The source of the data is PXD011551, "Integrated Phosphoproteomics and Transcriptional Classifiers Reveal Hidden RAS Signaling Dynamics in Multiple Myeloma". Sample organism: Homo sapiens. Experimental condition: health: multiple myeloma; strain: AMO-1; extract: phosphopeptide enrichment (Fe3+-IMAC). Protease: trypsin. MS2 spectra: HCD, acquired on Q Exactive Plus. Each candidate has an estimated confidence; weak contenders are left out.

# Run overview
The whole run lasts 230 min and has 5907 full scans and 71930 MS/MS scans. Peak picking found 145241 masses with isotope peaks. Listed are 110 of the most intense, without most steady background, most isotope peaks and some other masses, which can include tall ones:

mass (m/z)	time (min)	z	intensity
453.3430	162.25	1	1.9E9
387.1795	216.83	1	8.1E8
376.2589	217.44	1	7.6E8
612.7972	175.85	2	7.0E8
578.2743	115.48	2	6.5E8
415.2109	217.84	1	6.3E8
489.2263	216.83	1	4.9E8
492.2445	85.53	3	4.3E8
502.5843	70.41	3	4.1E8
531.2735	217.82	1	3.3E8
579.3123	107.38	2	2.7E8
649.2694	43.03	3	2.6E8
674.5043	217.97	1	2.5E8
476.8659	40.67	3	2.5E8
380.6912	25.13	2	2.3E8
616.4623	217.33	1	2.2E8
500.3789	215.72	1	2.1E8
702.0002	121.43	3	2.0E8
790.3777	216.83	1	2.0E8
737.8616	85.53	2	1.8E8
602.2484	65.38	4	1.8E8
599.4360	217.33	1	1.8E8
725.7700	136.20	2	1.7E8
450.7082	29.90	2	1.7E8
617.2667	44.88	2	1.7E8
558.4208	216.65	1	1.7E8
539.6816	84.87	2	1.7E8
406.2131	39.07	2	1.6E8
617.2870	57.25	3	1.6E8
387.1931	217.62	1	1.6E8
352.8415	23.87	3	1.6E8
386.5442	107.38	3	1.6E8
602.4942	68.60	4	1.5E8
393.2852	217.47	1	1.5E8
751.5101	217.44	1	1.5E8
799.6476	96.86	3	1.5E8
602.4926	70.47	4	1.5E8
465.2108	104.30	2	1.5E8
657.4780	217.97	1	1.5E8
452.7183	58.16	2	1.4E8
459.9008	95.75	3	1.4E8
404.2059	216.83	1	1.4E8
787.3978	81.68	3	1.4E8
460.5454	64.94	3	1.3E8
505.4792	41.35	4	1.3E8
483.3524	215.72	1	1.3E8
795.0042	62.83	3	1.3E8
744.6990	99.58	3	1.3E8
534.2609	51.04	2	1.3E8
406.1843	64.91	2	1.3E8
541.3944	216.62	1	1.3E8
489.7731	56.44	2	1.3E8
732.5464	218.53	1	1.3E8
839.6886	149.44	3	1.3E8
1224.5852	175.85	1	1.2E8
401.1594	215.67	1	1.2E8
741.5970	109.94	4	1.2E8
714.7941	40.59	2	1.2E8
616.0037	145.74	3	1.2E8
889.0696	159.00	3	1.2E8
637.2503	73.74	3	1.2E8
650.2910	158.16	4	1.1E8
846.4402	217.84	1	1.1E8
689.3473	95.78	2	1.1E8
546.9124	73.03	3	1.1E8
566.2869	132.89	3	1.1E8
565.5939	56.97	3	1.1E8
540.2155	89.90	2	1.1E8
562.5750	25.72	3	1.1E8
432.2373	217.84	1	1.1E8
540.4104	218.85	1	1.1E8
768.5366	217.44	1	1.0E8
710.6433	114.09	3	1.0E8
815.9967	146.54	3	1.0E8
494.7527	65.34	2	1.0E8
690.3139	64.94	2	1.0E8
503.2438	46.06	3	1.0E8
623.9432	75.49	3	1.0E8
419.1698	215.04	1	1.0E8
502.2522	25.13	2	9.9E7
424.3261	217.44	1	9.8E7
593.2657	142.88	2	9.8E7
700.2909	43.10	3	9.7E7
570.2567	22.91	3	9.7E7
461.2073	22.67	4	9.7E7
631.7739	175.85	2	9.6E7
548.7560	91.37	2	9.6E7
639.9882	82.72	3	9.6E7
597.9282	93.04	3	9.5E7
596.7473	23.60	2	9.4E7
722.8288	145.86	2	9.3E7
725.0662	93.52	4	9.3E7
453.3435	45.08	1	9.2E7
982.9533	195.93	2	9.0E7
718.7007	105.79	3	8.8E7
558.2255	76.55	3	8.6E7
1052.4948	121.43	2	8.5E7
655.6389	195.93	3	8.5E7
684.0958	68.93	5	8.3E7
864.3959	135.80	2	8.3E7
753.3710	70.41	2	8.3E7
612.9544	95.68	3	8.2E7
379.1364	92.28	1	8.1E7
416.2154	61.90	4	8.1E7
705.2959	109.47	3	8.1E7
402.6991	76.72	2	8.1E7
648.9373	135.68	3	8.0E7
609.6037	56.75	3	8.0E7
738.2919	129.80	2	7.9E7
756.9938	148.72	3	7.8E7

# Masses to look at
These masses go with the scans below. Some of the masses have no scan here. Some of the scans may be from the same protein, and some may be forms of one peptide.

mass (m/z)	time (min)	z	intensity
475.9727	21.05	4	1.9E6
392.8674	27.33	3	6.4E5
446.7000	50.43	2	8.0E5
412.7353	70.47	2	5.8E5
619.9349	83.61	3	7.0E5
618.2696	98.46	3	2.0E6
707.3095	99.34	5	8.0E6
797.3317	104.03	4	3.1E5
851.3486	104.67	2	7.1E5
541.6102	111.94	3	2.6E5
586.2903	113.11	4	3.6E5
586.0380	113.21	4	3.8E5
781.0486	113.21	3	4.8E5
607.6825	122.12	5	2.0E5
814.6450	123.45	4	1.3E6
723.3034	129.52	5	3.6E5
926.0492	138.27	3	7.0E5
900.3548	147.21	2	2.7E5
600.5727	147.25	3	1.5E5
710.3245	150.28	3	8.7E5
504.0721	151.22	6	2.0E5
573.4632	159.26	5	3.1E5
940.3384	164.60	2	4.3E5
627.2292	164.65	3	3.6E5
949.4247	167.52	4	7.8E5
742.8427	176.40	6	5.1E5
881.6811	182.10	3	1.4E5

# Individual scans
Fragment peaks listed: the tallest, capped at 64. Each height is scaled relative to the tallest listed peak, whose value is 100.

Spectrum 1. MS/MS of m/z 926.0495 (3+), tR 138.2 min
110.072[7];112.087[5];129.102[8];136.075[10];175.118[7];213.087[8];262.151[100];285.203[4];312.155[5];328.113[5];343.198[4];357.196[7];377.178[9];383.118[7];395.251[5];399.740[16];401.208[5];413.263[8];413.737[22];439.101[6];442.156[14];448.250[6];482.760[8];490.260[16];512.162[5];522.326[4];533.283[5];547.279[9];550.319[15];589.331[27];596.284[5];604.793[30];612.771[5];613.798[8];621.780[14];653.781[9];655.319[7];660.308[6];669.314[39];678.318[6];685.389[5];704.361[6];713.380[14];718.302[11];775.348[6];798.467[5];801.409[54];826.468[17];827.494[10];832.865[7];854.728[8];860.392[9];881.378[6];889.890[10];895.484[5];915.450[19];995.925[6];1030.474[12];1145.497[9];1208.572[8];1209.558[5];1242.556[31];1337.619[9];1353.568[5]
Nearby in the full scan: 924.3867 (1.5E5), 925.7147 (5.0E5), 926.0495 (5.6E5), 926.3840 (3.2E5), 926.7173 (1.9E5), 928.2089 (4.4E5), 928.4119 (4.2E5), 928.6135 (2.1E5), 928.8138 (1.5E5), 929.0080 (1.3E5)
Putative IDs:
#1 RKQHYLS[+79.9663]S[+79.9663]EDEPDDNPDVLDSR via the M+1 peak (99%)
From: Biorientation of chromosomes in cell division protein 1-like 1 (BOD1L1, Q8NFC6)
Peak labels: 262.151 = y2, 801.409 = y7, 1242.556 = y11, 589.331 = y5, 413.737 = b6++, 915.450 = y8, 826.468 = b6, 490.260 = y4, 550.319 = b4, 621.780 = y11++, 713.380 = b5, 442.156 = PDDN internal, 1030.474 = y9, 718.302 = b11-H3PO4++, 136.075 = Y immonium, 377.178 = y3, 653.781 = b10-H3PO4++, 1145.497 = y10, 213.087 = PD internal, 413.263 = b3, 175.118 = y1, 357.196 = b5++, 110.072 = H immonium, 704.361 = y6, 448.250 = b7-H3PO4++, 328.113 = PDD internal, 798.467 = a6, 395.251 = b3-H2O, 895.484 = b7-H3PO4, 112.087 = R-NH3 immonium, 401.208 = y7++, 685.389 = a5, 312.155 = PDV internal, 612.771 = y11-H2O++, 285.203 = b2, 522.326 = a4

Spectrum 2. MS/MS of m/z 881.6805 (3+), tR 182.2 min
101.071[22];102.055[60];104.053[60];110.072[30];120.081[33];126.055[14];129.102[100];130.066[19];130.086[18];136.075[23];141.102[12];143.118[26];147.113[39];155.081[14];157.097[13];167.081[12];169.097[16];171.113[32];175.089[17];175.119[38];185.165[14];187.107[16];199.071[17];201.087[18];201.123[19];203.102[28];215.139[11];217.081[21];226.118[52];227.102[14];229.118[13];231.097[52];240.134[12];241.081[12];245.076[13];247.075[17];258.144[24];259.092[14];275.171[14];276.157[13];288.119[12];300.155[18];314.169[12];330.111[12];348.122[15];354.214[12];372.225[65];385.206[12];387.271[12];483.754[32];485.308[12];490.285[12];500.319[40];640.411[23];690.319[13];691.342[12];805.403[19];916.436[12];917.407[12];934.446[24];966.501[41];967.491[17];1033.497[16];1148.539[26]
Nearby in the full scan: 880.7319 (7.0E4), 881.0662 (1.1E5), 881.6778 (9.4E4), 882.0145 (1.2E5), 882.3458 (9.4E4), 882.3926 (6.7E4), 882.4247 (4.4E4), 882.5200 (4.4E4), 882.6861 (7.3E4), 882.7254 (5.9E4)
Putative IDs:
#1 TESS[+79.9663]QASDMMDTMDVENNSTLEK (30%)
#2 TES[+79.9663]SQASDMMDTMDVENNSTLEK (20%)
#3 TESSQASDMMDT[+79.9663]MDVENNSTLEK (20%)
#4 TESSQAS[+79.9663]DMMDTMDVENNSTLEK (15%)
Too few site-determining ions to place the modification firmly.
From: Nuclear autoantigen Sp-100 (SP100, P23497)
Peak labels for the first candidate: 129.102 = y1-H2O, 104.053 = M immonium, 102.055 = E immonium, 231.097 = b2, 147.113 = y1, 203.102 = a2, 1148.539 = y10, 258.144 = y2-H2O, 934.446 = y8, 101.071 = Q immonium, 805.403 = y7, 130.066 = y2-NH3++, 130.086 = y1-NH3, 348.122 = MDT internal, 276.157 = y2, 916.436 = y8-H2O, 490.285 = y4, 330.111 = MDT-H2O internal

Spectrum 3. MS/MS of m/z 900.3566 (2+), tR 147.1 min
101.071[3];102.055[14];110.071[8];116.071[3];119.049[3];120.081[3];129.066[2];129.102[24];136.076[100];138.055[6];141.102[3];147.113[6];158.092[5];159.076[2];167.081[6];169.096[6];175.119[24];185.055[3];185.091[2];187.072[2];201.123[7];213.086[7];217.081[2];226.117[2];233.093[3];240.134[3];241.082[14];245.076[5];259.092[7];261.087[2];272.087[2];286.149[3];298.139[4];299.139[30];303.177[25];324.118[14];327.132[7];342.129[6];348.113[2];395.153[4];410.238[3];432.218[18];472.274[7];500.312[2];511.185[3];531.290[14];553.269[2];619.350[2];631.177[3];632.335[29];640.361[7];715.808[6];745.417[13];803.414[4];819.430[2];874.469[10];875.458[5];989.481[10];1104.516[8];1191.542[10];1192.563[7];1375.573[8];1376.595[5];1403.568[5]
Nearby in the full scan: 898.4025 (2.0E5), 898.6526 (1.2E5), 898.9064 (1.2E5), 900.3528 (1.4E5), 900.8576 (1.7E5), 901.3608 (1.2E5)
Putative IDs:
#1 YYS[+79.9663]DSDDELTVEQR (95%)
From: Biorientation of chromosomes in cell division protein 1-like 1 (BOD1L1, Q8NFC6)
Peak labels: 136.076 = Y immonium, 299.139 = a2, 632.335 = y5, 303.177 = y2, 175.119 = y1, 432.218 = y3, 531.290 = y4, 102.055 = E immonium, 745.417 = y6, 874.469 = y7, 989.481 = y8, 1191.542 = y10, 1104.516 = y9, 201.123 = TV internal, 327.132 = b2, 245.076 = DE internal, 158.092 = y1-NH3, 286.149 = y2-NH3, 101.071 = Q immonium, 511.185 = b4-H3PO4, 217.081 = DE-CO internal

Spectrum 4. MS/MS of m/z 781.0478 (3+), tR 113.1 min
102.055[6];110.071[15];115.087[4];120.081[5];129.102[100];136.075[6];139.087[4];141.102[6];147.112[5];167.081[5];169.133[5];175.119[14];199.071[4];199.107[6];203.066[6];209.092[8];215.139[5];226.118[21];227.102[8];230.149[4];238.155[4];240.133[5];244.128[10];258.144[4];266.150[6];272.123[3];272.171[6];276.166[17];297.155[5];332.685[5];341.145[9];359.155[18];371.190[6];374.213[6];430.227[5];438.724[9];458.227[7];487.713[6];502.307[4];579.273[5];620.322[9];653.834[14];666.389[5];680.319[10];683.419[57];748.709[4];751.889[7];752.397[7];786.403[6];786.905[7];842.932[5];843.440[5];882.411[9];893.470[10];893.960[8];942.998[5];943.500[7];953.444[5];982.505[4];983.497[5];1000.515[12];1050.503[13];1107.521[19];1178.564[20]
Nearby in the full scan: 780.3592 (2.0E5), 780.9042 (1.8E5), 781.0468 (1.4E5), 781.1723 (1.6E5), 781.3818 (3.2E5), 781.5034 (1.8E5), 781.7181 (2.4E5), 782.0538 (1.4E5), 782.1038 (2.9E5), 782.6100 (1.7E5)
Putative IDs:
#1 DKDVTLS[+79.9663]PVKAGPATTTSSETR (99%)
From: Biorientation of chromosomes in cell division protein 1-like 1 (BOD1L1, Q8NFC6)
Peak labels: 226.118 = b2-H2O, 1178.564 = y12, 1107.521 = y11, 359.155 = b3, 276.166 = y2, 653.834 = y13++, 175.119 = y1, 1050.503 = y10, 1000.515 = y20-H3PO4++, 244.128 = b2, 893.470 = y18-H3PO4++, 680.319 = y6, 341.145 = b3-H2O, 882.411 = y8, 227.102 = b2-NH3, 458.227 = b4, 752.397 = y15++ M+1, 751.889 = y15++, 786.905 = y16-H3PO4++ M+1, 943.500 = y19-H3PO4++ M+1, 102.055 = E immonium, 371.190 = b7-H3PO4++, 786.403 = y16-H3PO4++, 843.440 = y17-H3PO4++ M+1, 215.139 = TL internal, 579.273 = y5, 953.444 = y9, 942.998 = y19-H3PO4++, 430.227 = a4, 842.932 = y17-H3PO4++, 297.155 = AGPA internal

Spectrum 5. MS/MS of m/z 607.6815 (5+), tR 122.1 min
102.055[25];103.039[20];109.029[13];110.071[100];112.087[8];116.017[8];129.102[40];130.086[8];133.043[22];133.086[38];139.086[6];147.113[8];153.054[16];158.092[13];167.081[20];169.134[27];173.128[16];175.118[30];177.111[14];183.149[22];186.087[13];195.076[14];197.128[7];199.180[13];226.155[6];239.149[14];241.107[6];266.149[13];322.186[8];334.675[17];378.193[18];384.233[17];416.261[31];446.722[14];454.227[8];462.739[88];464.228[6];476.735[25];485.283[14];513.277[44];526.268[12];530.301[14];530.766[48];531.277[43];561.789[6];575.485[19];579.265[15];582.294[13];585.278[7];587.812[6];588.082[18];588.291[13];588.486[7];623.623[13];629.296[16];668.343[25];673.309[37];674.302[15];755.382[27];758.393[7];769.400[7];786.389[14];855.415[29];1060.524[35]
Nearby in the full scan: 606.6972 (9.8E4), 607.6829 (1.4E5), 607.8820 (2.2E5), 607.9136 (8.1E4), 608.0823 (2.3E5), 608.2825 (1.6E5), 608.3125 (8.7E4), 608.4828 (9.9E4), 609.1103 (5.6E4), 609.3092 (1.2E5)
Putative IDs:
#1 RLNEC[+57.0215]IS[+79.9663]PVANEM[+15.9949]NHLPAHSHDLQR (99%)
From: Nuclear autoantigen Sp-100 (SP100, P23497)
Peak labels: 110.071 = H immonium, 530.766 = y9++, 513.277 = b4, 673.309 = b5, 1060.524 = y9, 416.261 = y3, 175.118 = y1, 855.415 = b7-H3PO4, 169.134 = PV-CO internal, 755.382 = y6, 476.735 = b8-H3PO4++, 102.055 = E immonium, 668.343 = y5, 133.043 = C(cam) immonium, 378.193 = y6++, 588.082 = prec-H3PO4^5, 334.675 = y5++, 384.233 = b3, 629.296 = y16+++, 485.283 = a4, 446.722 = y7++, 786.389 = b6, 158.092 = y1-NH3, 186.087 = AN internal, 266.149 = y4++, 526.268 = b9-H3PO4++, 112.087 = R-NH3 immonium, 758.393 = a6, 197.128 = PV internal, 561.789 = b10-H3PO4++

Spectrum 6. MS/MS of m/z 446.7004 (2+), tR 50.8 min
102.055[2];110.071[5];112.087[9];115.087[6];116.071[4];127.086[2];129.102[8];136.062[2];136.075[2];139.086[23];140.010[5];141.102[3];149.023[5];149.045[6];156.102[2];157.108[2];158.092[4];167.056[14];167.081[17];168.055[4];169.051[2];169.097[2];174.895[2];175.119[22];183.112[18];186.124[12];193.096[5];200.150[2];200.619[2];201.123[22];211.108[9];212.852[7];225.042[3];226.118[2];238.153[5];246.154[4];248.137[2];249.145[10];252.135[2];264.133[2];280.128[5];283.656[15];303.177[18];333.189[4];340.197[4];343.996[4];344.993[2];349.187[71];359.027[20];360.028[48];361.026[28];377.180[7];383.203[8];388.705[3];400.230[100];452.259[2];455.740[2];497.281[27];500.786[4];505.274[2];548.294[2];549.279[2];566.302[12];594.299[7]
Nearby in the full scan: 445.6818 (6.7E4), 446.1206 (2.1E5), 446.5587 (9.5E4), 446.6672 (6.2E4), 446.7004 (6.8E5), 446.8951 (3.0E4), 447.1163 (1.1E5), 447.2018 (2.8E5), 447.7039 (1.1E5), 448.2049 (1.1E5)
Putative IDs:
#1 EVS[+79.9663]PPGAR (99%)
From: Biorientation of chromosomes in cell division protein 1-like 1 (BOD1L1, Q8NFC6)
Peak labels: 400.230 = y4, 497.281 = y5, 175.119 = y1, 201.123 = a2, 303.177 = y3, 283.656 = y6-H3PO4++, 566.302 = y6-H3PO4, 249.145 = y5++, 112.087 = R-NH3 immonium, 211.108 = b2-H2O, 383.203 = y4-NH3, 333.189 = y7-H3PO4++, 246.154 = y2, 158.092 = y1-NH3, 102.055 = a1, 226.118 = PGA internal, 252.135 = PPG internal, 200.619 = y4++, 157.108 = y1-H2O

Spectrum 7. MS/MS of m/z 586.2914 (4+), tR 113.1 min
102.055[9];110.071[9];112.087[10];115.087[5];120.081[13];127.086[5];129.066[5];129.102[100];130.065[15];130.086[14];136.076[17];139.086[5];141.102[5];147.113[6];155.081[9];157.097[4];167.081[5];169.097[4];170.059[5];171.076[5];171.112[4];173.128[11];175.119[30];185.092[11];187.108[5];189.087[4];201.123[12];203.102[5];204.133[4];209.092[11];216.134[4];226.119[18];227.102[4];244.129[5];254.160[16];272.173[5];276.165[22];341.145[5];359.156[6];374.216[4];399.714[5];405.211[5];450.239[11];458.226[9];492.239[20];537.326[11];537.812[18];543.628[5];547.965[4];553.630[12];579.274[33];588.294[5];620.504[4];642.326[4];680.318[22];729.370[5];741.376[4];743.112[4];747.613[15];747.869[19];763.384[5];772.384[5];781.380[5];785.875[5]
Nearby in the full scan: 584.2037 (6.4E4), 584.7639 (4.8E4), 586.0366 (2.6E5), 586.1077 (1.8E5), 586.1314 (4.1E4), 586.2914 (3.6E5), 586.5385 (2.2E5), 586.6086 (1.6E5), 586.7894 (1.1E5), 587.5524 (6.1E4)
Putative IDs:
#1 DKDVTLS[+79.9663]PVKAGPATTTSSETR via the M+1 peak (80%)
#2 DKDVT[+79.9663]LSPVKAGPATTTSSETR via the M+1 peak (10%)
Too few site-determining ions to place the modification firmly.
From: Biorientation of chromosomes in cell division protein 1-like 1 (BOD1L1, Q8NFC6)
Peak labels for the first candidate: 579.274 = y5, 175.119 = y1, 276.165 = y2, 680.318 = y6, 492.239 = y4, 226.119 = b2-H2O, 112.087 = R-NH3 immonium, 458.226 = b4, 102.055 = E immonium, 359.156 = b3, 244.129 = b2, 772.384 = b15-NH3++, 781.380 = y7, 588.294 = b17+++, 171.076 = b3-H2O++, 341.145 = b3-H2O, 405.211 = y3, 741.376 = b7-H3PO4, 216.134 = a2, 227.102 = b2-NH3

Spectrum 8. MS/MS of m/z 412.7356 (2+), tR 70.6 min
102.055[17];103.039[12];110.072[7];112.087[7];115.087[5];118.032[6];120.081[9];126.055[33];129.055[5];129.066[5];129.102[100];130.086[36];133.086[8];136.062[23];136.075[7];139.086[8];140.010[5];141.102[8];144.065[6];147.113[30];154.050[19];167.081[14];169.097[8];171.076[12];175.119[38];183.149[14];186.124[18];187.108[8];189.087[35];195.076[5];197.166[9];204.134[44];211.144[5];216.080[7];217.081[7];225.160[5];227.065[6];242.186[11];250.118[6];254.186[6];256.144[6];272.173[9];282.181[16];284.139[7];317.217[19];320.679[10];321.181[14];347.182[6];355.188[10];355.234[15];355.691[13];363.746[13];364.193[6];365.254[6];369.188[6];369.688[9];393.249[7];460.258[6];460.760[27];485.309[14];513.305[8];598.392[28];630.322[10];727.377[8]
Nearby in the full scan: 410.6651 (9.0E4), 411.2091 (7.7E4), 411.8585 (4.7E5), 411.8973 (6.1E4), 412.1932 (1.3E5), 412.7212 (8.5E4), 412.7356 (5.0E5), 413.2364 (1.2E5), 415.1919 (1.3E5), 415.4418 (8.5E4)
Putative IDs:
#1 KLS[+79.9663]VLGK (75%)
#2 KIS[+79.9663]VLGK (25%)
I/L variants: identical fragment masses.
From: Biorientation of chromosomes in cell division protein 1-like 1 (BOD1L1, Q8NFC6) (or a close relative)
Peak labels for the first candidate: 129.102 = y1-H2O, 204.134 = y2, 130.086 = y1-NH3, 147.113 = y1, 598.392 = y6-H3PO4, 317.217 = y3, 186.124 = y2-H2O, 485.309 = y5-H3PO4, 363.746 = prec-H3PO4++, 242.186 = b2, 187.108 = y2-NH3, 225.160 = b2-NH3

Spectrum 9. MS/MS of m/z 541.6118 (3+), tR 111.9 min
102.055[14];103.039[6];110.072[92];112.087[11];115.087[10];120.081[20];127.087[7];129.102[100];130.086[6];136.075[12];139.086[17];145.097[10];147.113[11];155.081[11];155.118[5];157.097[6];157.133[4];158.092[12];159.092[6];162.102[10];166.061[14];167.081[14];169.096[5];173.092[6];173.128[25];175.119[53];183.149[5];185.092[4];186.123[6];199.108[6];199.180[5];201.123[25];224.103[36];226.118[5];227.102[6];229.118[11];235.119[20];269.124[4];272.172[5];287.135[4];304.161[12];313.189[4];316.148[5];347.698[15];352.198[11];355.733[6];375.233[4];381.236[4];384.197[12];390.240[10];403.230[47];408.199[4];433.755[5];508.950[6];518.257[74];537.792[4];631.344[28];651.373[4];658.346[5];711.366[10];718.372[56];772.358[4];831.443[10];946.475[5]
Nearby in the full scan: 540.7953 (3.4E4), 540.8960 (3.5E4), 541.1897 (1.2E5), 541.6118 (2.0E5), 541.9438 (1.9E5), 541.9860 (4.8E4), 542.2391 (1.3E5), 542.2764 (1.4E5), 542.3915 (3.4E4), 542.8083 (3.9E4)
Putative IDs:
#1 S[+79.9663]PGKVKDISIDVER (99%)
From: Biorientation of chromosomes in cell division protein 1-like 1 (BOD1L1, Q8NFC6)
Peak labels: 518.257 = y4, 718.372 = y6, 175.119 = y1, 403.230 = y3, 224.103 = b3-H3PO4, 631.344 = y5, 173.128 = IS-CO internal, 201.123 = IS internal, 347.698 = b7-H3PO4++, 102.055 = E immonium, 167.081 = b2-H3PO4, 158.092 = y1-NH3, 304.161 = y2, 112.087 = R-NH3 immonium, 352.198 = b4-H3PO4, 229.118 = DI internal, 155.081 = PG internal, 127.087 = PG-CO internal, 508.950 = prec-H3PO4+++, 186.123 = GK internal, 946.475 = y8, 316.148 = DIS internal, 537.792 = y9++, 651.373 = y11++, 287.135 = y2-NH3

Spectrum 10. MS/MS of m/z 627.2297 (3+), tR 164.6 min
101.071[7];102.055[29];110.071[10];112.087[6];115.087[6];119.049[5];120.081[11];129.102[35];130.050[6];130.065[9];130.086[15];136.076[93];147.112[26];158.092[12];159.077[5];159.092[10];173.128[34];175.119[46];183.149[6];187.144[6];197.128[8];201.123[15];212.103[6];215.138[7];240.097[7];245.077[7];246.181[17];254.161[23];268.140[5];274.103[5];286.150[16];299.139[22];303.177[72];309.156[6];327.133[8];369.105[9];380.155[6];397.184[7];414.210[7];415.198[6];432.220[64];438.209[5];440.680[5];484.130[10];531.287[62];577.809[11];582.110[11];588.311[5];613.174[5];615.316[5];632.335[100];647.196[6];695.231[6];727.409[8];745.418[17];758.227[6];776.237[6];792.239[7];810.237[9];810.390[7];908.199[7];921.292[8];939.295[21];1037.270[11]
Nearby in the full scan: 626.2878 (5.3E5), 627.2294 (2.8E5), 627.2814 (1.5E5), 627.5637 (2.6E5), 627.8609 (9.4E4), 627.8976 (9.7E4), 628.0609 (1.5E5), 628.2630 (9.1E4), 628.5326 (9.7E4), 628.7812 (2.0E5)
Compared with scan 3, this peptide measures about 79.97 Da heavier. Shared peaks include scan 3's b2, y1, y2, y3, y4, y5 and y6.
Putative IDs:
#1 YYS[+79.9663]DS[+79.9663]DDELTVEQR (95%)
From: Biorientation of chromosomes in cell division protein 1-like 1 (BOD1L1, Q8NFC6)
Peak labels: 632.335 = y5, 136.076 = Y immonium, 303.177 = y2, 432.220 = y3, 531.287 = y4, 175.119 = y1, 173.128 = TV-CO internal, 102.055 = E immonium, 299.139 = a2, 745.418 = y6, 286.150 = y2-NH3, 201.123 = TV internal, 158.092 = y1-NH3, 1037.270 = b8-H3PO4, 327.133 = b2, 727.409 = y6-H2O, 197.128 = LT-H2O internal, 215.138 = LT internal, 245.077 = DE internal, 101.071 = Q immonium, 414.210 = y3-H2O, 187.144 = LT-CO internal, 112.087 = R-NH3 immonium

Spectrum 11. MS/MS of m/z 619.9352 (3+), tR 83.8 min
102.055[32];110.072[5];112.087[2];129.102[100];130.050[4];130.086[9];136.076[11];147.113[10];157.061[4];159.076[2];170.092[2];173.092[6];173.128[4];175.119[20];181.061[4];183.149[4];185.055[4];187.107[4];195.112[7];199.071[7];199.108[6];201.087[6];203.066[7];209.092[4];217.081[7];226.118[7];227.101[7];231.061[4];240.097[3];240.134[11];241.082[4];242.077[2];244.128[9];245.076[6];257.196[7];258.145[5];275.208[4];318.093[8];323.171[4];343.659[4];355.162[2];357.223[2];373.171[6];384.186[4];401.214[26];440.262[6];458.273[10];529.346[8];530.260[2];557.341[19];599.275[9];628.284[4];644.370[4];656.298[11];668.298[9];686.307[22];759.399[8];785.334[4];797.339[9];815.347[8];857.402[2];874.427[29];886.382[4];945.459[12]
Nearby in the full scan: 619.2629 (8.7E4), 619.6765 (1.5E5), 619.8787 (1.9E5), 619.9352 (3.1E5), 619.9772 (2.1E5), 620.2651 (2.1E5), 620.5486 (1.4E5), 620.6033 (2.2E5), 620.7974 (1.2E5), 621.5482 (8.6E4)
Putative IDs:
#1 RSLTVSDDAESS[+79.9663]EPER (85%)
#2 RSLTVSDDAES[+79.9663]SEPER (15%)
Too few site-determining ions to place the modification firmly.
From: Biorientation of chromosomes in cell division protein 1-like 1 (BOD1L1, Q8NFC6)
Peak labels for the first candidate: 102.055 = E immonium, 874.427 = b8, 401.214 = y3, 686.307 = y6-H3PO4, 175.119 = y1, 557.341 = b5, 945.459 = b9, 458.273 = b4, 599.275 = y5-H3PO4, 318.093 = SDD internal, 529.346 = a5, 759.399 = b7, 815.347 = y7-H3PO4, 440.262 = b4-H2O, 644.370 = b6, 886.382 = y8-H3PO4, 384.186 = y3-NH3, 343.659 = y6-H3PO4++, 857.402 = b8-NH3, 112.087 = R-NH3 immonium, 530.260 = y4, 357.223 = b3

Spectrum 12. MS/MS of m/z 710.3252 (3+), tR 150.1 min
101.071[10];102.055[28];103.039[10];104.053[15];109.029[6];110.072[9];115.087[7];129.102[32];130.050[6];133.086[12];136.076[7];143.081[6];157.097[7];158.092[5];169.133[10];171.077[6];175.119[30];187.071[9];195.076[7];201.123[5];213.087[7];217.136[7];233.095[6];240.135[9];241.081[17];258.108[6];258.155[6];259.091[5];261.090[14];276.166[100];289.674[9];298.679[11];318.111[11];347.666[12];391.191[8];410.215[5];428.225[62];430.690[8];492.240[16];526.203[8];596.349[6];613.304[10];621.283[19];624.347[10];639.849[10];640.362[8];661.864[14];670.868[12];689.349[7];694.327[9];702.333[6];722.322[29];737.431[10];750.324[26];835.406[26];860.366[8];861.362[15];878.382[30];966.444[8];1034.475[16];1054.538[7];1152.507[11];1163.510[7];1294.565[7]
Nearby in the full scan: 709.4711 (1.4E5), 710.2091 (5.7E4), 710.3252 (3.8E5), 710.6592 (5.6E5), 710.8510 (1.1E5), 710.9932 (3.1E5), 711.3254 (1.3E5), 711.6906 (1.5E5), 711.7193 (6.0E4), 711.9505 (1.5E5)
Putative IDs:
#1 RTST[+79.9663]PVIMEGVQEETDTR (45%)
#2 RTS[+79.9663]TPVIMEGVQEETDTR (45%)
#3 RT[+79.9663]STPVIMEGVQEETDTR (5%)
Too few site-determining ions to place the modification firmly.
From: Biorientation of chromosomes in cell division protein 1-like 1 (BOD1L1, Q8NFC6)
Peak labels for the first candidate: 276.166 = y2, 428.225 = b4-H3PO4, 129.102 = GV-CO internal, 175.119 = y1, 878.382 = y7, 722.322 = b6, 102.055 = E immonium, 835.406 = b7, 750.324 = y6, 621.283 = y5, 241.081 = EE-H2O internal, 492.240 = y4, 1034.475 = y9, 104.053 = M immonium, 861.362 = y7-NH3, 261.090 = ME internal, 318.111 = MEG internal, 1152.507 = b10, 101.071 = Q immonium, 737.431 = b7-H3PO4, 624.347 = b6-H3PO4, 187.071 = EG internal, 694.327 = a6, 526.203 = b4, 430.690 = y7-H2O++, 860.366 = y7-H2O, 391.191 = y3, 966.444 = b8, 1294.565 = y11, 1054.538 = b10-H3PO4, 1163.510 = y10, 157.097 = GV internal, 233.095 = ME-CO internal, 258.155 = b2, 258.108 = QE internal, 259.091 = EE internal, 158.092 = y1-NH3

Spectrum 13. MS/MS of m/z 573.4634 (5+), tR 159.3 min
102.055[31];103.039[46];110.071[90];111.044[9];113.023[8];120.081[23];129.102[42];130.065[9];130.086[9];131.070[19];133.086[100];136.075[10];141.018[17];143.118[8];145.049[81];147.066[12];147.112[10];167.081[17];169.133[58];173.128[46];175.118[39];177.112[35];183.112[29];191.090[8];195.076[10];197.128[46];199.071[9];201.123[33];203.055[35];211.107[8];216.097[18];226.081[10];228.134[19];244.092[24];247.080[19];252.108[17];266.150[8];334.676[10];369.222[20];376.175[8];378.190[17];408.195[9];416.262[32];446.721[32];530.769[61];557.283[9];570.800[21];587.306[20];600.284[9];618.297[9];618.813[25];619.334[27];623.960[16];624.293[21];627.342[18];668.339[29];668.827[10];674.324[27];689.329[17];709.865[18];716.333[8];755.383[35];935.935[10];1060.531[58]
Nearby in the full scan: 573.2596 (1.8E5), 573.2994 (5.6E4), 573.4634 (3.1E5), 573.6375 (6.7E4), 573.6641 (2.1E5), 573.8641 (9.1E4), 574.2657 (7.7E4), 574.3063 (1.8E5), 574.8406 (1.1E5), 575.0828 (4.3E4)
Putative IDs:
#1 LNEC[+57.0215]IS[+79.9663]PVANEMNHLPAHSHDLQR via the M+1 peak (80%)
#2 LNEC[+57.0215]IS[+79.9663]PVAN[+0.9840]EMNHLPAHSHDLQR (10%)
#3 LNEC[+57.0215]IS[+79.9663]PVANEMN[+0.9840]HLPAHSHDLQR (5%)
Either deamidation, or the instrument picked a heavier isotope.
From: Nuclear autoantigen Sp-100 (SP100, P23497)
Peak labels for the first candidate: 110.071 = H immonium, 530.769 = y9++, 1060.531 = y9, 175.118 = y1, 755.383 = y6, 446.721 = y7++, 416.262 = y3, 102.055 = E immonium, 668.339 = y5, 624.293 = y16+++ M+1, 587.306 = y10++, 228.134 = b2, 378.190 = y6++, 689.329 = y18+++, 623.960 = y16+++, 334.676 = y5++, 600.284 = y15+++, 211.107 = b2-NH3, 266.150 = y4++

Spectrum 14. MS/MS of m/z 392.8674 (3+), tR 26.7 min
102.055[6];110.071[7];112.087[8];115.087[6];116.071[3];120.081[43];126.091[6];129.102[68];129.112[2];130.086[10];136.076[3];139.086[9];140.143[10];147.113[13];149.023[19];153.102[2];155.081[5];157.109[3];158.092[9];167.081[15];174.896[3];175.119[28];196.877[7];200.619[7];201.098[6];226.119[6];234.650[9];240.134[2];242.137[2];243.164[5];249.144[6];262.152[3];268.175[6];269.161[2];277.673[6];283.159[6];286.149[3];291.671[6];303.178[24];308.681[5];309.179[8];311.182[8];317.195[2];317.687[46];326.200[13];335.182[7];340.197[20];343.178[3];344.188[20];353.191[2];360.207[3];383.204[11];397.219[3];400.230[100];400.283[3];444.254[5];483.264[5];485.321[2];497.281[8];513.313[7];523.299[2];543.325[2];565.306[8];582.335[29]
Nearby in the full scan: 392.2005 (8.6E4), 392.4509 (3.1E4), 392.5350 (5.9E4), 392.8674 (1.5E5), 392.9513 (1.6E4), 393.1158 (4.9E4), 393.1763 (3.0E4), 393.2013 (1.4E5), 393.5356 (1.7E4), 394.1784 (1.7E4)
Against scan 6, this peptide measures about 284.19 Da heavier. Shared peaks include that scan's y1, y3, y4, y4++, y5 and y5++.
Putative IDs:
#1 KREVS[+79.9663]PPGAR (99%)
From: Biorientation of chromosomes in cell division protein 1-like 1 (BOD1L1, Q8NFC6)
Peak labels: 400.230 = y4, 582.335 = b5-H3PO4, 175.119 = y1, 303.178 = y3, 340.197 = b6-H3PO4++, 383.204 = y4-NH3, 158.092 = y1-NH3, 497.281 = y5, 112.087 = R-NH3 immonium, 200.619 = y4++, 513.313 = b4, 249.144 = y5++, 226.119 = PGA internal, 291.671 = b5-H3PO4++, 268.175 = b2-NH3, 102.055 = E immonium, 360.207 = prec-H3PO4+++, 286.149 = y3-NH3, 157.109 = y1-H2O, 397.219 = b3-NH3, 129.112 = R immonium, 485.321 = a4

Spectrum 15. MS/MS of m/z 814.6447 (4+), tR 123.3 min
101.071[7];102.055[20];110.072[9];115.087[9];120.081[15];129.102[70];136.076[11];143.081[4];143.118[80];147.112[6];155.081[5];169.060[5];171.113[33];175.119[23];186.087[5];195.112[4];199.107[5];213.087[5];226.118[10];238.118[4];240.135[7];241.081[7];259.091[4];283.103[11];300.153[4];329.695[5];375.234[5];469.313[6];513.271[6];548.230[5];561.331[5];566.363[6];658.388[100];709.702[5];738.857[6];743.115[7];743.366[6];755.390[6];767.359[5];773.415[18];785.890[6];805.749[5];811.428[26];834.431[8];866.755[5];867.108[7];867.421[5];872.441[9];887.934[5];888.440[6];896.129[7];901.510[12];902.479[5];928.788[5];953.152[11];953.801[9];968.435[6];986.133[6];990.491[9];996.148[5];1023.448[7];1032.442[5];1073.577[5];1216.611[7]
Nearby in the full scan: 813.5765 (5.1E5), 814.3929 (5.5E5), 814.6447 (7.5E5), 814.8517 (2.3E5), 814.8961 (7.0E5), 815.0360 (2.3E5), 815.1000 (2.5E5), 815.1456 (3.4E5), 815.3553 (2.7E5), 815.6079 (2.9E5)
Putative IDs:
#1 GLEGNANS[+79.9663]PAHLRGPEQTSGQTAKDPSVSIR via the M+1 peak (60%)
#2 GLEGNANSPAHLRGPEQTS[+79.9663]GQTAKDPSVSIR via the M+1 peak (10%)
#3 GLEGNANSPAHLRGPEQT[+79.9663]SGQTAKDPSVSIR via the M+1 peak (5%)
Too few site-determining ions to place the modification firmly.
From: Biorientation of chromosomes in cell division protein 1-like 1 (BOD1L1, Q8NFC6), if the peptide is right
Peak labels for the first candidate: 658.388 = y6, 143.118 = a2, 171.113 = b2, 811.428 = y23+++, 175.119 = y1, 102.055 = E immonium, 773.415 = y7, 901.510 = y8, 110.072 = H immonium, 867.108 = y24+++, 101.071 = Q immonium, 755.390 = y21+++, 155.081 = GP internal, 709.702 = y20+++, 375.234 = y3, 213.087 = DP internal, 928.788 = y26+++, 767.359 = b15-H2O++, 186.087 = NA internal, 329.695 = y6++, 561.331 = y5, 1073.577 = y10, 300.153 = b3

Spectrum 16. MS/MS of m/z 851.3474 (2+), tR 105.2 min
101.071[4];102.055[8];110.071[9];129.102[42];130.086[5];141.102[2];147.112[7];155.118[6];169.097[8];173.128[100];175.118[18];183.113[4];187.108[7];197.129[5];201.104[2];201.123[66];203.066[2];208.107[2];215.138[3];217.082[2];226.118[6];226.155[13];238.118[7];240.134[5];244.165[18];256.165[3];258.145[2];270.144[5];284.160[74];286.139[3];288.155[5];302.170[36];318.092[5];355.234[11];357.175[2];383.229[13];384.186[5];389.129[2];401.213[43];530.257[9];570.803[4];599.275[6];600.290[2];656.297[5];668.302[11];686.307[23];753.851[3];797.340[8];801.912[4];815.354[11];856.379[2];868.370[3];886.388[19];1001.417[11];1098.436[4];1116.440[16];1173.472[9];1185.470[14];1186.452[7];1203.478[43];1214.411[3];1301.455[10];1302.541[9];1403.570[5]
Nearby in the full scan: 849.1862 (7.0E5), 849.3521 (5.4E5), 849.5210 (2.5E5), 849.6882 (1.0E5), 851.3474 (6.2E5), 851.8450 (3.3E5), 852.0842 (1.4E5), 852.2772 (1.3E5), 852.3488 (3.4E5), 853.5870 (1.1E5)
Against scan 11, the neutral mass is about 156.10 Da lighter. Recurring here: that scan's y1, y3 and y4. Moved by the same mass: scan 11's b3 to 201.123 (b2 here), b4 to 302.170 (b3 here).
Putative IDs:
#1 SLTVSDDAESS[+79.9663]EPER (75%)
#2 SLTVSDDAES[+79.9663]SEPER (25%)
Too few site-determining ions to place the modification firmly.
From: Biorientation of chromosomes in cell division protein 1-like 1 (BOD1L1, Q8NFC6)
Peak labels for the first candidate: 173.128 = a2, 284.160 = b3-H2O, 201.123 = b2, 401.213 = y3, 302.170 = b3, 686.307 = y6-H3PO4, 886.388 = y8-H3PO4, 175.118 = y1, 1116.440 = y10-H3PO4, 383.229 = b4-H2O, 815.354 = y7-H3PO4, 1001.417 = y9-H3PO4, 1302.541 = y12-H3PO4, 530.257 = y4, 102.055 = E immonium, 169.097 = VS-H2O internal, 187.108 = VS internal, 599.275 = y5-H3PO4, 384.186 = y3-NH3, 270.144 = TVS-H2O internal, 288.155 = TVS internal, 318.092 = SDD internal, 197.129 = LT-H2O internal, 183.113 = b2-H2O, 1214.411 = y10, 215.138 = LT internal, 217.082 = ES internal, 389.129 = SDDA internal, 203.066 = SD internal

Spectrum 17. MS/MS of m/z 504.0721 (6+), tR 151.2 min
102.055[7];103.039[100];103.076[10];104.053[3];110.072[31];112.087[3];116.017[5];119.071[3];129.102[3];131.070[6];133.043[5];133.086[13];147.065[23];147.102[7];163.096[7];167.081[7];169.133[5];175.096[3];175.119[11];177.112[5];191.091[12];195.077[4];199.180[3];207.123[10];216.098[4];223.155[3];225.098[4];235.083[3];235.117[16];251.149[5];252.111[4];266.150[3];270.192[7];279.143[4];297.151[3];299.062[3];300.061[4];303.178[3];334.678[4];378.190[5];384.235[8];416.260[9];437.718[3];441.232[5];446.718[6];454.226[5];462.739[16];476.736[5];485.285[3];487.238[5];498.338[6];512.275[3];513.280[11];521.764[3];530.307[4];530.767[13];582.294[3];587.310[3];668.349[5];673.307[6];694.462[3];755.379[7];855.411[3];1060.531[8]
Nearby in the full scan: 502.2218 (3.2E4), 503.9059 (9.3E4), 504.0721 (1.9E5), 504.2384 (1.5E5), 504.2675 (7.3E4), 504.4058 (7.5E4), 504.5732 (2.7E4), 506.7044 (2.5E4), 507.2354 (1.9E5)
Putative IDs:
#1 RLNEC[+57.0215]IS[+79.9663]PVANEMNHLPAHSHDLQR via the M+1 peak (95%)
From: Nuclear autoantigen Sp-100 (SP100, P23497)
Peak labels: 110.072 = H immonium, 530.767 = y9++, 513.280 = b4, 175.119 = y1, 416.260 = y3, 1060.531 = y9, 384.235 = b3, 755.379 = y6, 102.055 = E immonium, 270.192 = b2, 446.718 = y7++, 673.307 = b5, 668.349 = y5, 476.736 = b8-H3PO4++, 133.043 = C(cam) immonium, 378.190 = y6++, 334.678 = y5++, 303.178 = y2, 112.087 = R-NH3 immonium, 485.285 = a4, 521.764 = y9-H2O++, 266.150 = y4++, 104.053 = M immonium, 855.411 = b7-H3PO4, 587.310 = y10++, 437.718 = y7-H2O++

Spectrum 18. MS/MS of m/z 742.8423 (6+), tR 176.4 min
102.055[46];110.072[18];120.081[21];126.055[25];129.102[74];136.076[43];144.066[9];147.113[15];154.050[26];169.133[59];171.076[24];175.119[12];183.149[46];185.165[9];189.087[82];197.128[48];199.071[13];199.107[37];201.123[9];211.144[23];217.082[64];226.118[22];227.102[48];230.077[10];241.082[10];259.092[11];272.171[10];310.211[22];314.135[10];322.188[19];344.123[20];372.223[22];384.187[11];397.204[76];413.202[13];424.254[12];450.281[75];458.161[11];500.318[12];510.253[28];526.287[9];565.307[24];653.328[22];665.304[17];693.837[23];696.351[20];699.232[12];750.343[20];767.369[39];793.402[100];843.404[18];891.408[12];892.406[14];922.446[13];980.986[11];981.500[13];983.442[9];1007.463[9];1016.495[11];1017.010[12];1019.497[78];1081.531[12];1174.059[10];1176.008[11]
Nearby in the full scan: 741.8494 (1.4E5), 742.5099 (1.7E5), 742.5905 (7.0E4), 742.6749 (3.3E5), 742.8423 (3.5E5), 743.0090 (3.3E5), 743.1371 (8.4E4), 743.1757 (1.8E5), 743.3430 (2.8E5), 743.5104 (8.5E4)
Putative IDs:
#1 SEPVINNDNPLES[+79.9663]NDEKEGQEATC[+57.0215]SRPQIVPEPMDFRK via the M+2 peak (70%)
From: Nuclear autoantigen Sp-100 (SP100, P23497), if the peptide is right
Peak labels: 793.402 = y6, 189.087 = a2, 1019.497 = y8, 397.204 = y6++, 450.281 = y3, 129.102 = y1-H2O, 217.082 = b2, 169.133 = PV-CO internal, 227.102 = EP internal, 197.128 = PV internal, 183.149 = PL-CO internal, 102.055 = E immonium, 199.107 = EP-CO internal, 510.253 = y8++, 565.307 = y4, 211.144 = PL internal, 653.328 = PVINND internal, 310.211 = PVI internal, 226.118 = PQ internal, 120.081 = F immonium, 696.351 = y5, 147.113 = y1, 199.071 = b2-H2O, 922.446 = y7, 413.202 = b4, 424.254 = PVIN internal, 980.986 = y16++, 458.161 = NNDN internal, 230.077 = ND internal, 314.135 = b3, 983.442 = b9, 526.287 = b5

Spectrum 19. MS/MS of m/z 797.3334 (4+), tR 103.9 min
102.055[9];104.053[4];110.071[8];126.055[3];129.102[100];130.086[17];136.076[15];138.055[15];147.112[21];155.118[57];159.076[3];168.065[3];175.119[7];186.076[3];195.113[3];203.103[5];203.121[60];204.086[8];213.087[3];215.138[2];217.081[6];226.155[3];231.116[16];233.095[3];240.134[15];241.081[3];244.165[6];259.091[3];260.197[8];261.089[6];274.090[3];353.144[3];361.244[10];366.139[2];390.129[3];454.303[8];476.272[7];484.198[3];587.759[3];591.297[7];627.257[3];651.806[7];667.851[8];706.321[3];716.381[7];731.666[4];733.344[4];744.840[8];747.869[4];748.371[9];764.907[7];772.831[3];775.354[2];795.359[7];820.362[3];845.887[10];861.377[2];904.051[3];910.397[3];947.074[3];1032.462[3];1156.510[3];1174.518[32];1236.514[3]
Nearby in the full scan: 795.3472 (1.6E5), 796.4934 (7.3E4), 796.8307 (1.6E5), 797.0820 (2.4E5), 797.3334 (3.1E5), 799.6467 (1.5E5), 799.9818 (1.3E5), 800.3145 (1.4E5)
Putative IDs:
#1 VMEEKDEYS[+79.9663]SSETTGEKPEQNDDDTIK via the M+2 peak (40%)
#2 VMEEKDEYSS[+79.9663]SETTGEKPEQNDDDTIK via the M+2 peak (25%)
#3 VMEEKDEYSSS[+79.9663]ETTGEKPEQNDDDTIK via the M+2 peak (20%)
#4 VMEEKDEY[+79.9663]SSSETTGEKPEQNDDDTIK via the M+2 peak (15%)
Too few site-determining ions to place the modification firmly.
From: Biorientation of chromosomes in cell division protein 1-like 1 (BOD1L1, Q8NFC6)
Peak labels for the first candidate: 129.102 = y1-H2O, 203.121 = a2, 1174.518 = y10, 147.112 = y1, 130.086 = y1-NH3, 231.116 = b2, 136.076 = Y immonium, 845.887 = y15++, 361.244 = y3, 102.055 = E immonium, 744.840 = y13++, 260.197 = y2, 476.272 = y4, 795.359 = y14++, 651.806 = y11++, 591.297 = y5, 261.089 = ME internal, 217.081 = SE internal, 203.103 = TT internal, 104.053 = M immonium, 259.091 = EE internal, 159.076 = TG internal, 233.095 = ME-CO internal, 390.129 = MEE internal, 820.362 = y7, 226.155 = KP internal, 587.759 = y10++, 706.321 = y6, 1156.510 = y10-H2O, 910.397 = y16++, 241.081 = EE-H2O internal, 215.138 = TI internal, 861.377 = b7

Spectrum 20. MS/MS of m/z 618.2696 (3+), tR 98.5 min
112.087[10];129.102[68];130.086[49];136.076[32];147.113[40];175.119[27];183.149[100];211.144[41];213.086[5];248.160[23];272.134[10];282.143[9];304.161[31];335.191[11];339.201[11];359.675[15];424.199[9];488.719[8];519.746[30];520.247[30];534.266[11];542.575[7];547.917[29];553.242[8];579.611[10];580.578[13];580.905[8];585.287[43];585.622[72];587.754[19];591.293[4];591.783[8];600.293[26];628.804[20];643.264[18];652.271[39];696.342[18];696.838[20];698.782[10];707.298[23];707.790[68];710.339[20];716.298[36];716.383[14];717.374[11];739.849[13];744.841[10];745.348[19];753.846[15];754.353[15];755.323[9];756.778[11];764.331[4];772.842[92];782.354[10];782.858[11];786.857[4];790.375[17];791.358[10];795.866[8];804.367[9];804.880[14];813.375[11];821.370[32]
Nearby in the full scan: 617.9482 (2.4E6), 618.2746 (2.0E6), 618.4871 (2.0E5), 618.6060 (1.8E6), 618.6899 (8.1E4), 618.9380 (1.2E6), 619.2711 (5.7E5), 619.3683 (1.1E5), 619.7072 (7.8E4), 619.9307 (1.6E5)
Putative IDs:
#1 LPLQES[+79.9663]EEEEREER (99%)
From: Nuclear autoantigen Sp-100 (SP100, P23497)
Peak labels: 183.149 = a2, 772.842 = y12-H3PO4++, 211.144 = b2, 652.271 = y10-H3PO4++, 716.298 = y11-H3PO4++, 821.370 = y13-H3PO4++, 304.161 = y2, 175.119 = y1, 587.754 = y9-H3PO4++, 359.675 = y5++, 580.578 = y13+++, 756.778 = y11-NH3++, 339.201 = PLQ internal, 112.087 = R-NH3 immonium, 424.199 = y6++, 488.719 = y7++, 553.242 = y8++

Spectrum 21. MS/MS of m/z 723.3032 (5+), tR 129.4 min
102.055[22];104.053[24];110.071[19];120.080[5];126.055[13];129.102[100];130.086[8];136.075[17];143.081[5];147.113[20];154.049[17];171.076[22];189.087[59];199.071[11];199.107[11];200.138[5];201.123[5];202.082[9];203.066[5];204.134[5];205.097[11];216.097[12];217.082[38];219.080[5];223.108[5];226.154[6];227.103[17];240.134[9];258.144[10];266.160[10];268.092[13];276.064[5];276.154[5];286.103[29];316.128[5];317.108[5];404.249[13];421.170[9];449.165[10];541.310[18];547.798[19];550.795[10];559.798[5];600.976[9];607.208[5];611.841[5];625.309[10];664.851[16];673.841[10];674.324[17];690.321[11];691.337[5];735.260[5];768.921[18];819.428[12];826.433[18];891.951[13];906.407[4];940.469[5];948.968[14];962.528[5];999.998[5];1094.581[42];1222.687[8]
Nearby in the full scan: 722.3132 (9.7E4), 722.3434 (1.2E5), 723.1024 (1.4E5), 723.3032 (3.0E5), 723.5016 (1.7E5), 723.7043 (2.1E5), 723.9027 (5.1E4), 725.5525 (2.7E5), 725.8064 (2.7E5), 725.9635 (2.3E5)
Putative IDs:
#1 SES[+79.9663]YSEDKC[+57.0215]DMDSTNMDSNLKPEEVVHKEK via the M+1 peak (35%)
#2 SESYSEDKC[+57.0215]DMDS[+79.9663]TNMDSNLKPEEVVHKEK via the M+1 peak (20%)
#3 SESYS[+79.9663]EDKC[+57.0215]DMDSTNMDSNLKPEEVVHKEK via the M+1 peak (20%)
#4 SESYSEDKC[+57.0215]DMDST[+79.9663]NMDSNLKPEEVVHKEK via the M+1 peak (5%)
Too few site-determining ions to place the modification firmly.
From: Biorientation of chromosomes in cell division protein 1-like 1 (BOD1L1, Q8NFC6), if the peptide is right
Peak labels for the first candidate: 129.102 = y1-H2O, 189.087 = a2, 1094.581 = y9, 217.082 = b2, 286.103 = b3-H3PO4, 104.053 = M immonium, 102.055 = E immonium, 147.113 = y1, 110.071 = H immonium, 547.798 = y9++, 768.921 = y13++, 541.310 = y4, 826.433 = y14++, 227.103 = PE internal, 136.075 = Y immonium, 948.968 = y16++, 404.249 = y3, 891.951 = y15++, 216.097 = TN internal, 199.071 = b2-H2O, 199.107 = PE-CO internal, 266.160 = HK internal, 449.165 = b4-H3PO4, 258.144 = y2-H2O, 202.082 = SN internal, 130.086 = y1-NH3, 1222.687 = y10, 226.154 = KP internal, 276.154 = y2, 611.841 = y10++, 203.066 = DS internal, 691.337 = PEEVVH internal, 276.064 = C[+57.0215]D internal, 317.108 = DSN internal, 940.469 = y16-NH3++

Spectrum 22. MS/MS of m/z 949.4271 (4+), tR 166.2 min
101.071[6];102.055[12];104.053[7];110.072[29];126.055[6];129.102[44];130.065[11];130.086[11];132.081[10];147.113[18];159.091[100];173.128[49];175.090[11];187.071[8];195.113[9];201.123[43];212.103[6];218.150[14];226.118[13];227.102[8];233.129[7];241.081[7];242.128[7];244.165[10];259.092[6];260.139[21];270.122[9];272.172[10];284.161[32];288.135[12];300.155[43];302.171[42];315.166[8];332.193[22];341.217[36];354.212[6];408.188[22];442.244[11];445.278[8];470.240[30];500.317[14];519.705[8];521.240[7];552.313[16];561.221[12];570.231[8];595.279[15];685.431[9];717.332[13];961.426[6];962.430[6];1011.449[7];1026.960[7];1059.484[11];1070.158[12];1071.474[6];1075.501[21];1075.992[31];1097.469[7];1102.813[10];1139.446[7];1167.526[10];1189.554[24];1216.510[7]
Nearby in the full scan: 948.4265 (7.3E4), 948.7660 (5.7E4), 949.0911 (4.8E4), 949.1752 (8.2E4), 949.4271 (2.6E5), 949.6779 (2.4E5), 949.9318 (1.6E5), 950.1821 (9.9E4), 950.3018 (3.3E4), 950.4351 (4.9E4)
Putative IDs:
#1 SLTWPPSGS[+79.9663]PSHAGTTPPENGLSEHPC[+57.0215]ETEQINAK via the M+1 peak (40%)
#2 SLTWPPSGSPSHAGTT[+79.9663]PPENGLSEHPC[+57.0215]ETEQINAK via the M+1 peak (25%)
#3 SLTWPPS[+79.9663]GSPSHAGTTPPENGLSEHPC[+57.0215]ETEQINAK via the M+1 peak (10%)
#4 SLTWPPSGSPS[+79.9663]HAGTTPPENGLSEHPC[+57.0215]ETEQINAK via the M+1 peak (5%)
Too few site-determining ions to place the modification firmly.
From: Nuclear autoantigen Sp-100 (SP100, P23497), if the peptide is right
Peak labels for the first candidate: 159.091 = W immonium, 173.128 = a2, 129.102 = y1-H2O, 201.123 = b2, 300.155 = TTP internal, 302.171 = b3, 284.161 = b3-H2O, 470.240 = b4-H2O, 110.072 = H immonium, 1189.554 = y10, 332.193 = y3, 1075.501 = y19++, 260.139 = TW-CO internal, 147.113 = y1, 595.279 = y10++, 218.150 = y2, 717.332 = y19+++, 102.055 = E immonium, 288.135 = TW internal, 130.086 = y1-NH3, 1167.526 = y21-H2O++, 1102.813 = y31+++, 270.122 = TW-H2O internal, 195.113 = PP internal, 315.166 = y3-NH3, 227.102 = PE internal, 445.278 = y4, 1026.960 = y18++, 101.071 = Q immonium

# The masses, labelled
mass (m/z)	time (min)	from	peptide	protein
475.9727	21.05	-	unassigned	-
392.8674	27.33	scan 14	KREVS[+79.9663]PPGAR	BOD1L1
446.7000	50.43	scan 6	EVS[+79.9663]PPGAR	BOD1L1
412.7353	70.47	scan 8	KLS[+79.9663]VLGK (I or L uncertain)	BOD1L1 (or a close relative)
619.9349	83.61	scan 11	RSLTVSDDAESS[+79.9663]EPER (site uncertain)	BOD1L1
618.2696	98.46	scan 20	LPLQES[+79.9663]EEEEREER	SP100
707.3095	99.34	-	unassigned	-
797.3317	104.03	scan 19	VMEEKDEYS[+79.9663]SSETTGEKPEQNDDDTIK via the M+2 peak (site uncertain)	BOD1L1
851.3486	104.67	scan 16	SLTVSDDAESS[+79.9663]EPER (site uncertain)	BOD1L1
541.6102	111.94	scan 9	S[+79.9663]PGKVKDISIDVER	BOD1L1
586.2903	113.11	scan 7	DKDVTLS[+79.9663]PVKAGPATTTSSETR via the M+1 peak (site uncertain)	BOD1L1
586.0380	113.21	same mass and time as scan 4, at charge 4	DKDVTLS[+79.9663]PVKAGPATTTSSETR	BOD1L1
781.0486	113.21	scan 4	DKDVTLS[+79.9663]PVKAGPATTTSSETR	BOD1L1
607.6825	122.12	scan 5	RLNEC[+57.0215]IS[+79.9663]PVANEM[+15.9949]NHLPAHSHDLQR	SP100
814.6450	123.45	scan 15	GLEGNANS[+79.9663]PAHLRGPEQTSGQTAKDPSVSIR via the M+1 peak (uncertain)	BOD1L1, if the peptide is right
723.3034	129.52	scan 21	SES[+79.9663]YSEDKC[+57.0215]DMDSTNMDSNLKPEEVVHKEK via the M+1 peak (only a guess)	BOD1L1, if the peptide is right
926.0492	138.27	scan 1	RKQHYLS[+79.9663]S[+79.9663]EDEPDDNPDVLDSR via the M+1 peak	BOD1L1
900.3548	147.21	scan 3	YYS[+79.9663]DSDDELTVEQR	BOD1L1
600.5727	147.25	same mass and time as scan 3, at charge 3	YYS[+79.9663]DSDDELTVEQR	BOD1L1
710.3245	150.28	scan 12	RTST[+79.9663]PVIMEGVQEETDTR (site uncertain)	BOD1L1
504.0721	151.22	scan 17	RLNEC[+57.0215]IS[+79.9663]PVANEMNHLPAHSHDLQR via the M+1 peak	SP100
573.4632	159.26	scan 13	LNEC[+57.0215]IS[+79.9663]PVANEMNHLPAHSHDLQR via the M+1 peak (uncertain)	SP100
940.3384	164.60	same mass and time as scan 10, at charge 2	YYS[+79.9663]DS[+79.9663]DDELTVEQR	BOD1L1
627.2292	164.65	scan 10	YYS[+79.9663]DS[+79.9663]DDELTVEQR	BOD1L1
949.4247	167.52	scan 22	SLTWPPSGS[+79.9663]PSHAGTTPPENGLSEHPC[+57.0215]ETEQINAK via the M+1 peak (only a guess)	SP100, if the peptide is right
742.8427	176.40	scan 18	SEPVINNDNPLES[+79.9663]NDEKEGQEATC[+57.0215]SRPQIVPEPMDFRK via the M+2 peak (uncertain)	SP100, if the peptide is right
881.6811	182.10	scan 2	TESS[+79.9663]QASDMMDTMDVENNSTLEK (site uncertain)	SP100

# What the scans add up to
- Scans 1, 3, 4, 6, 7, 8, 9, 10, 11, 12, 14, 16 and 19: 11 peptides of Biorientation of chromosomes in cell division protein 1-like 1 (BOD1L1, Q8NFC6). These scans cover residues 480-493, 657-674, 798-804, 1462-1475, 1525-1546, 2773-2794, 2835-2861, 2953-2968 and 3025-3034 of its 3051 residues. 1 of the peptides could also come from a close relative. Scans 15 and 21 may belong here too.
- Scans 2, 5, 13, 17 and 20: 4 peptides of Nuclear autoantigen Sp-100 (SP100, P23497). These scans cover residues 12-36, 152-165 and 506-528 of its 879 residues. Scans 18 and 22 may belong here too.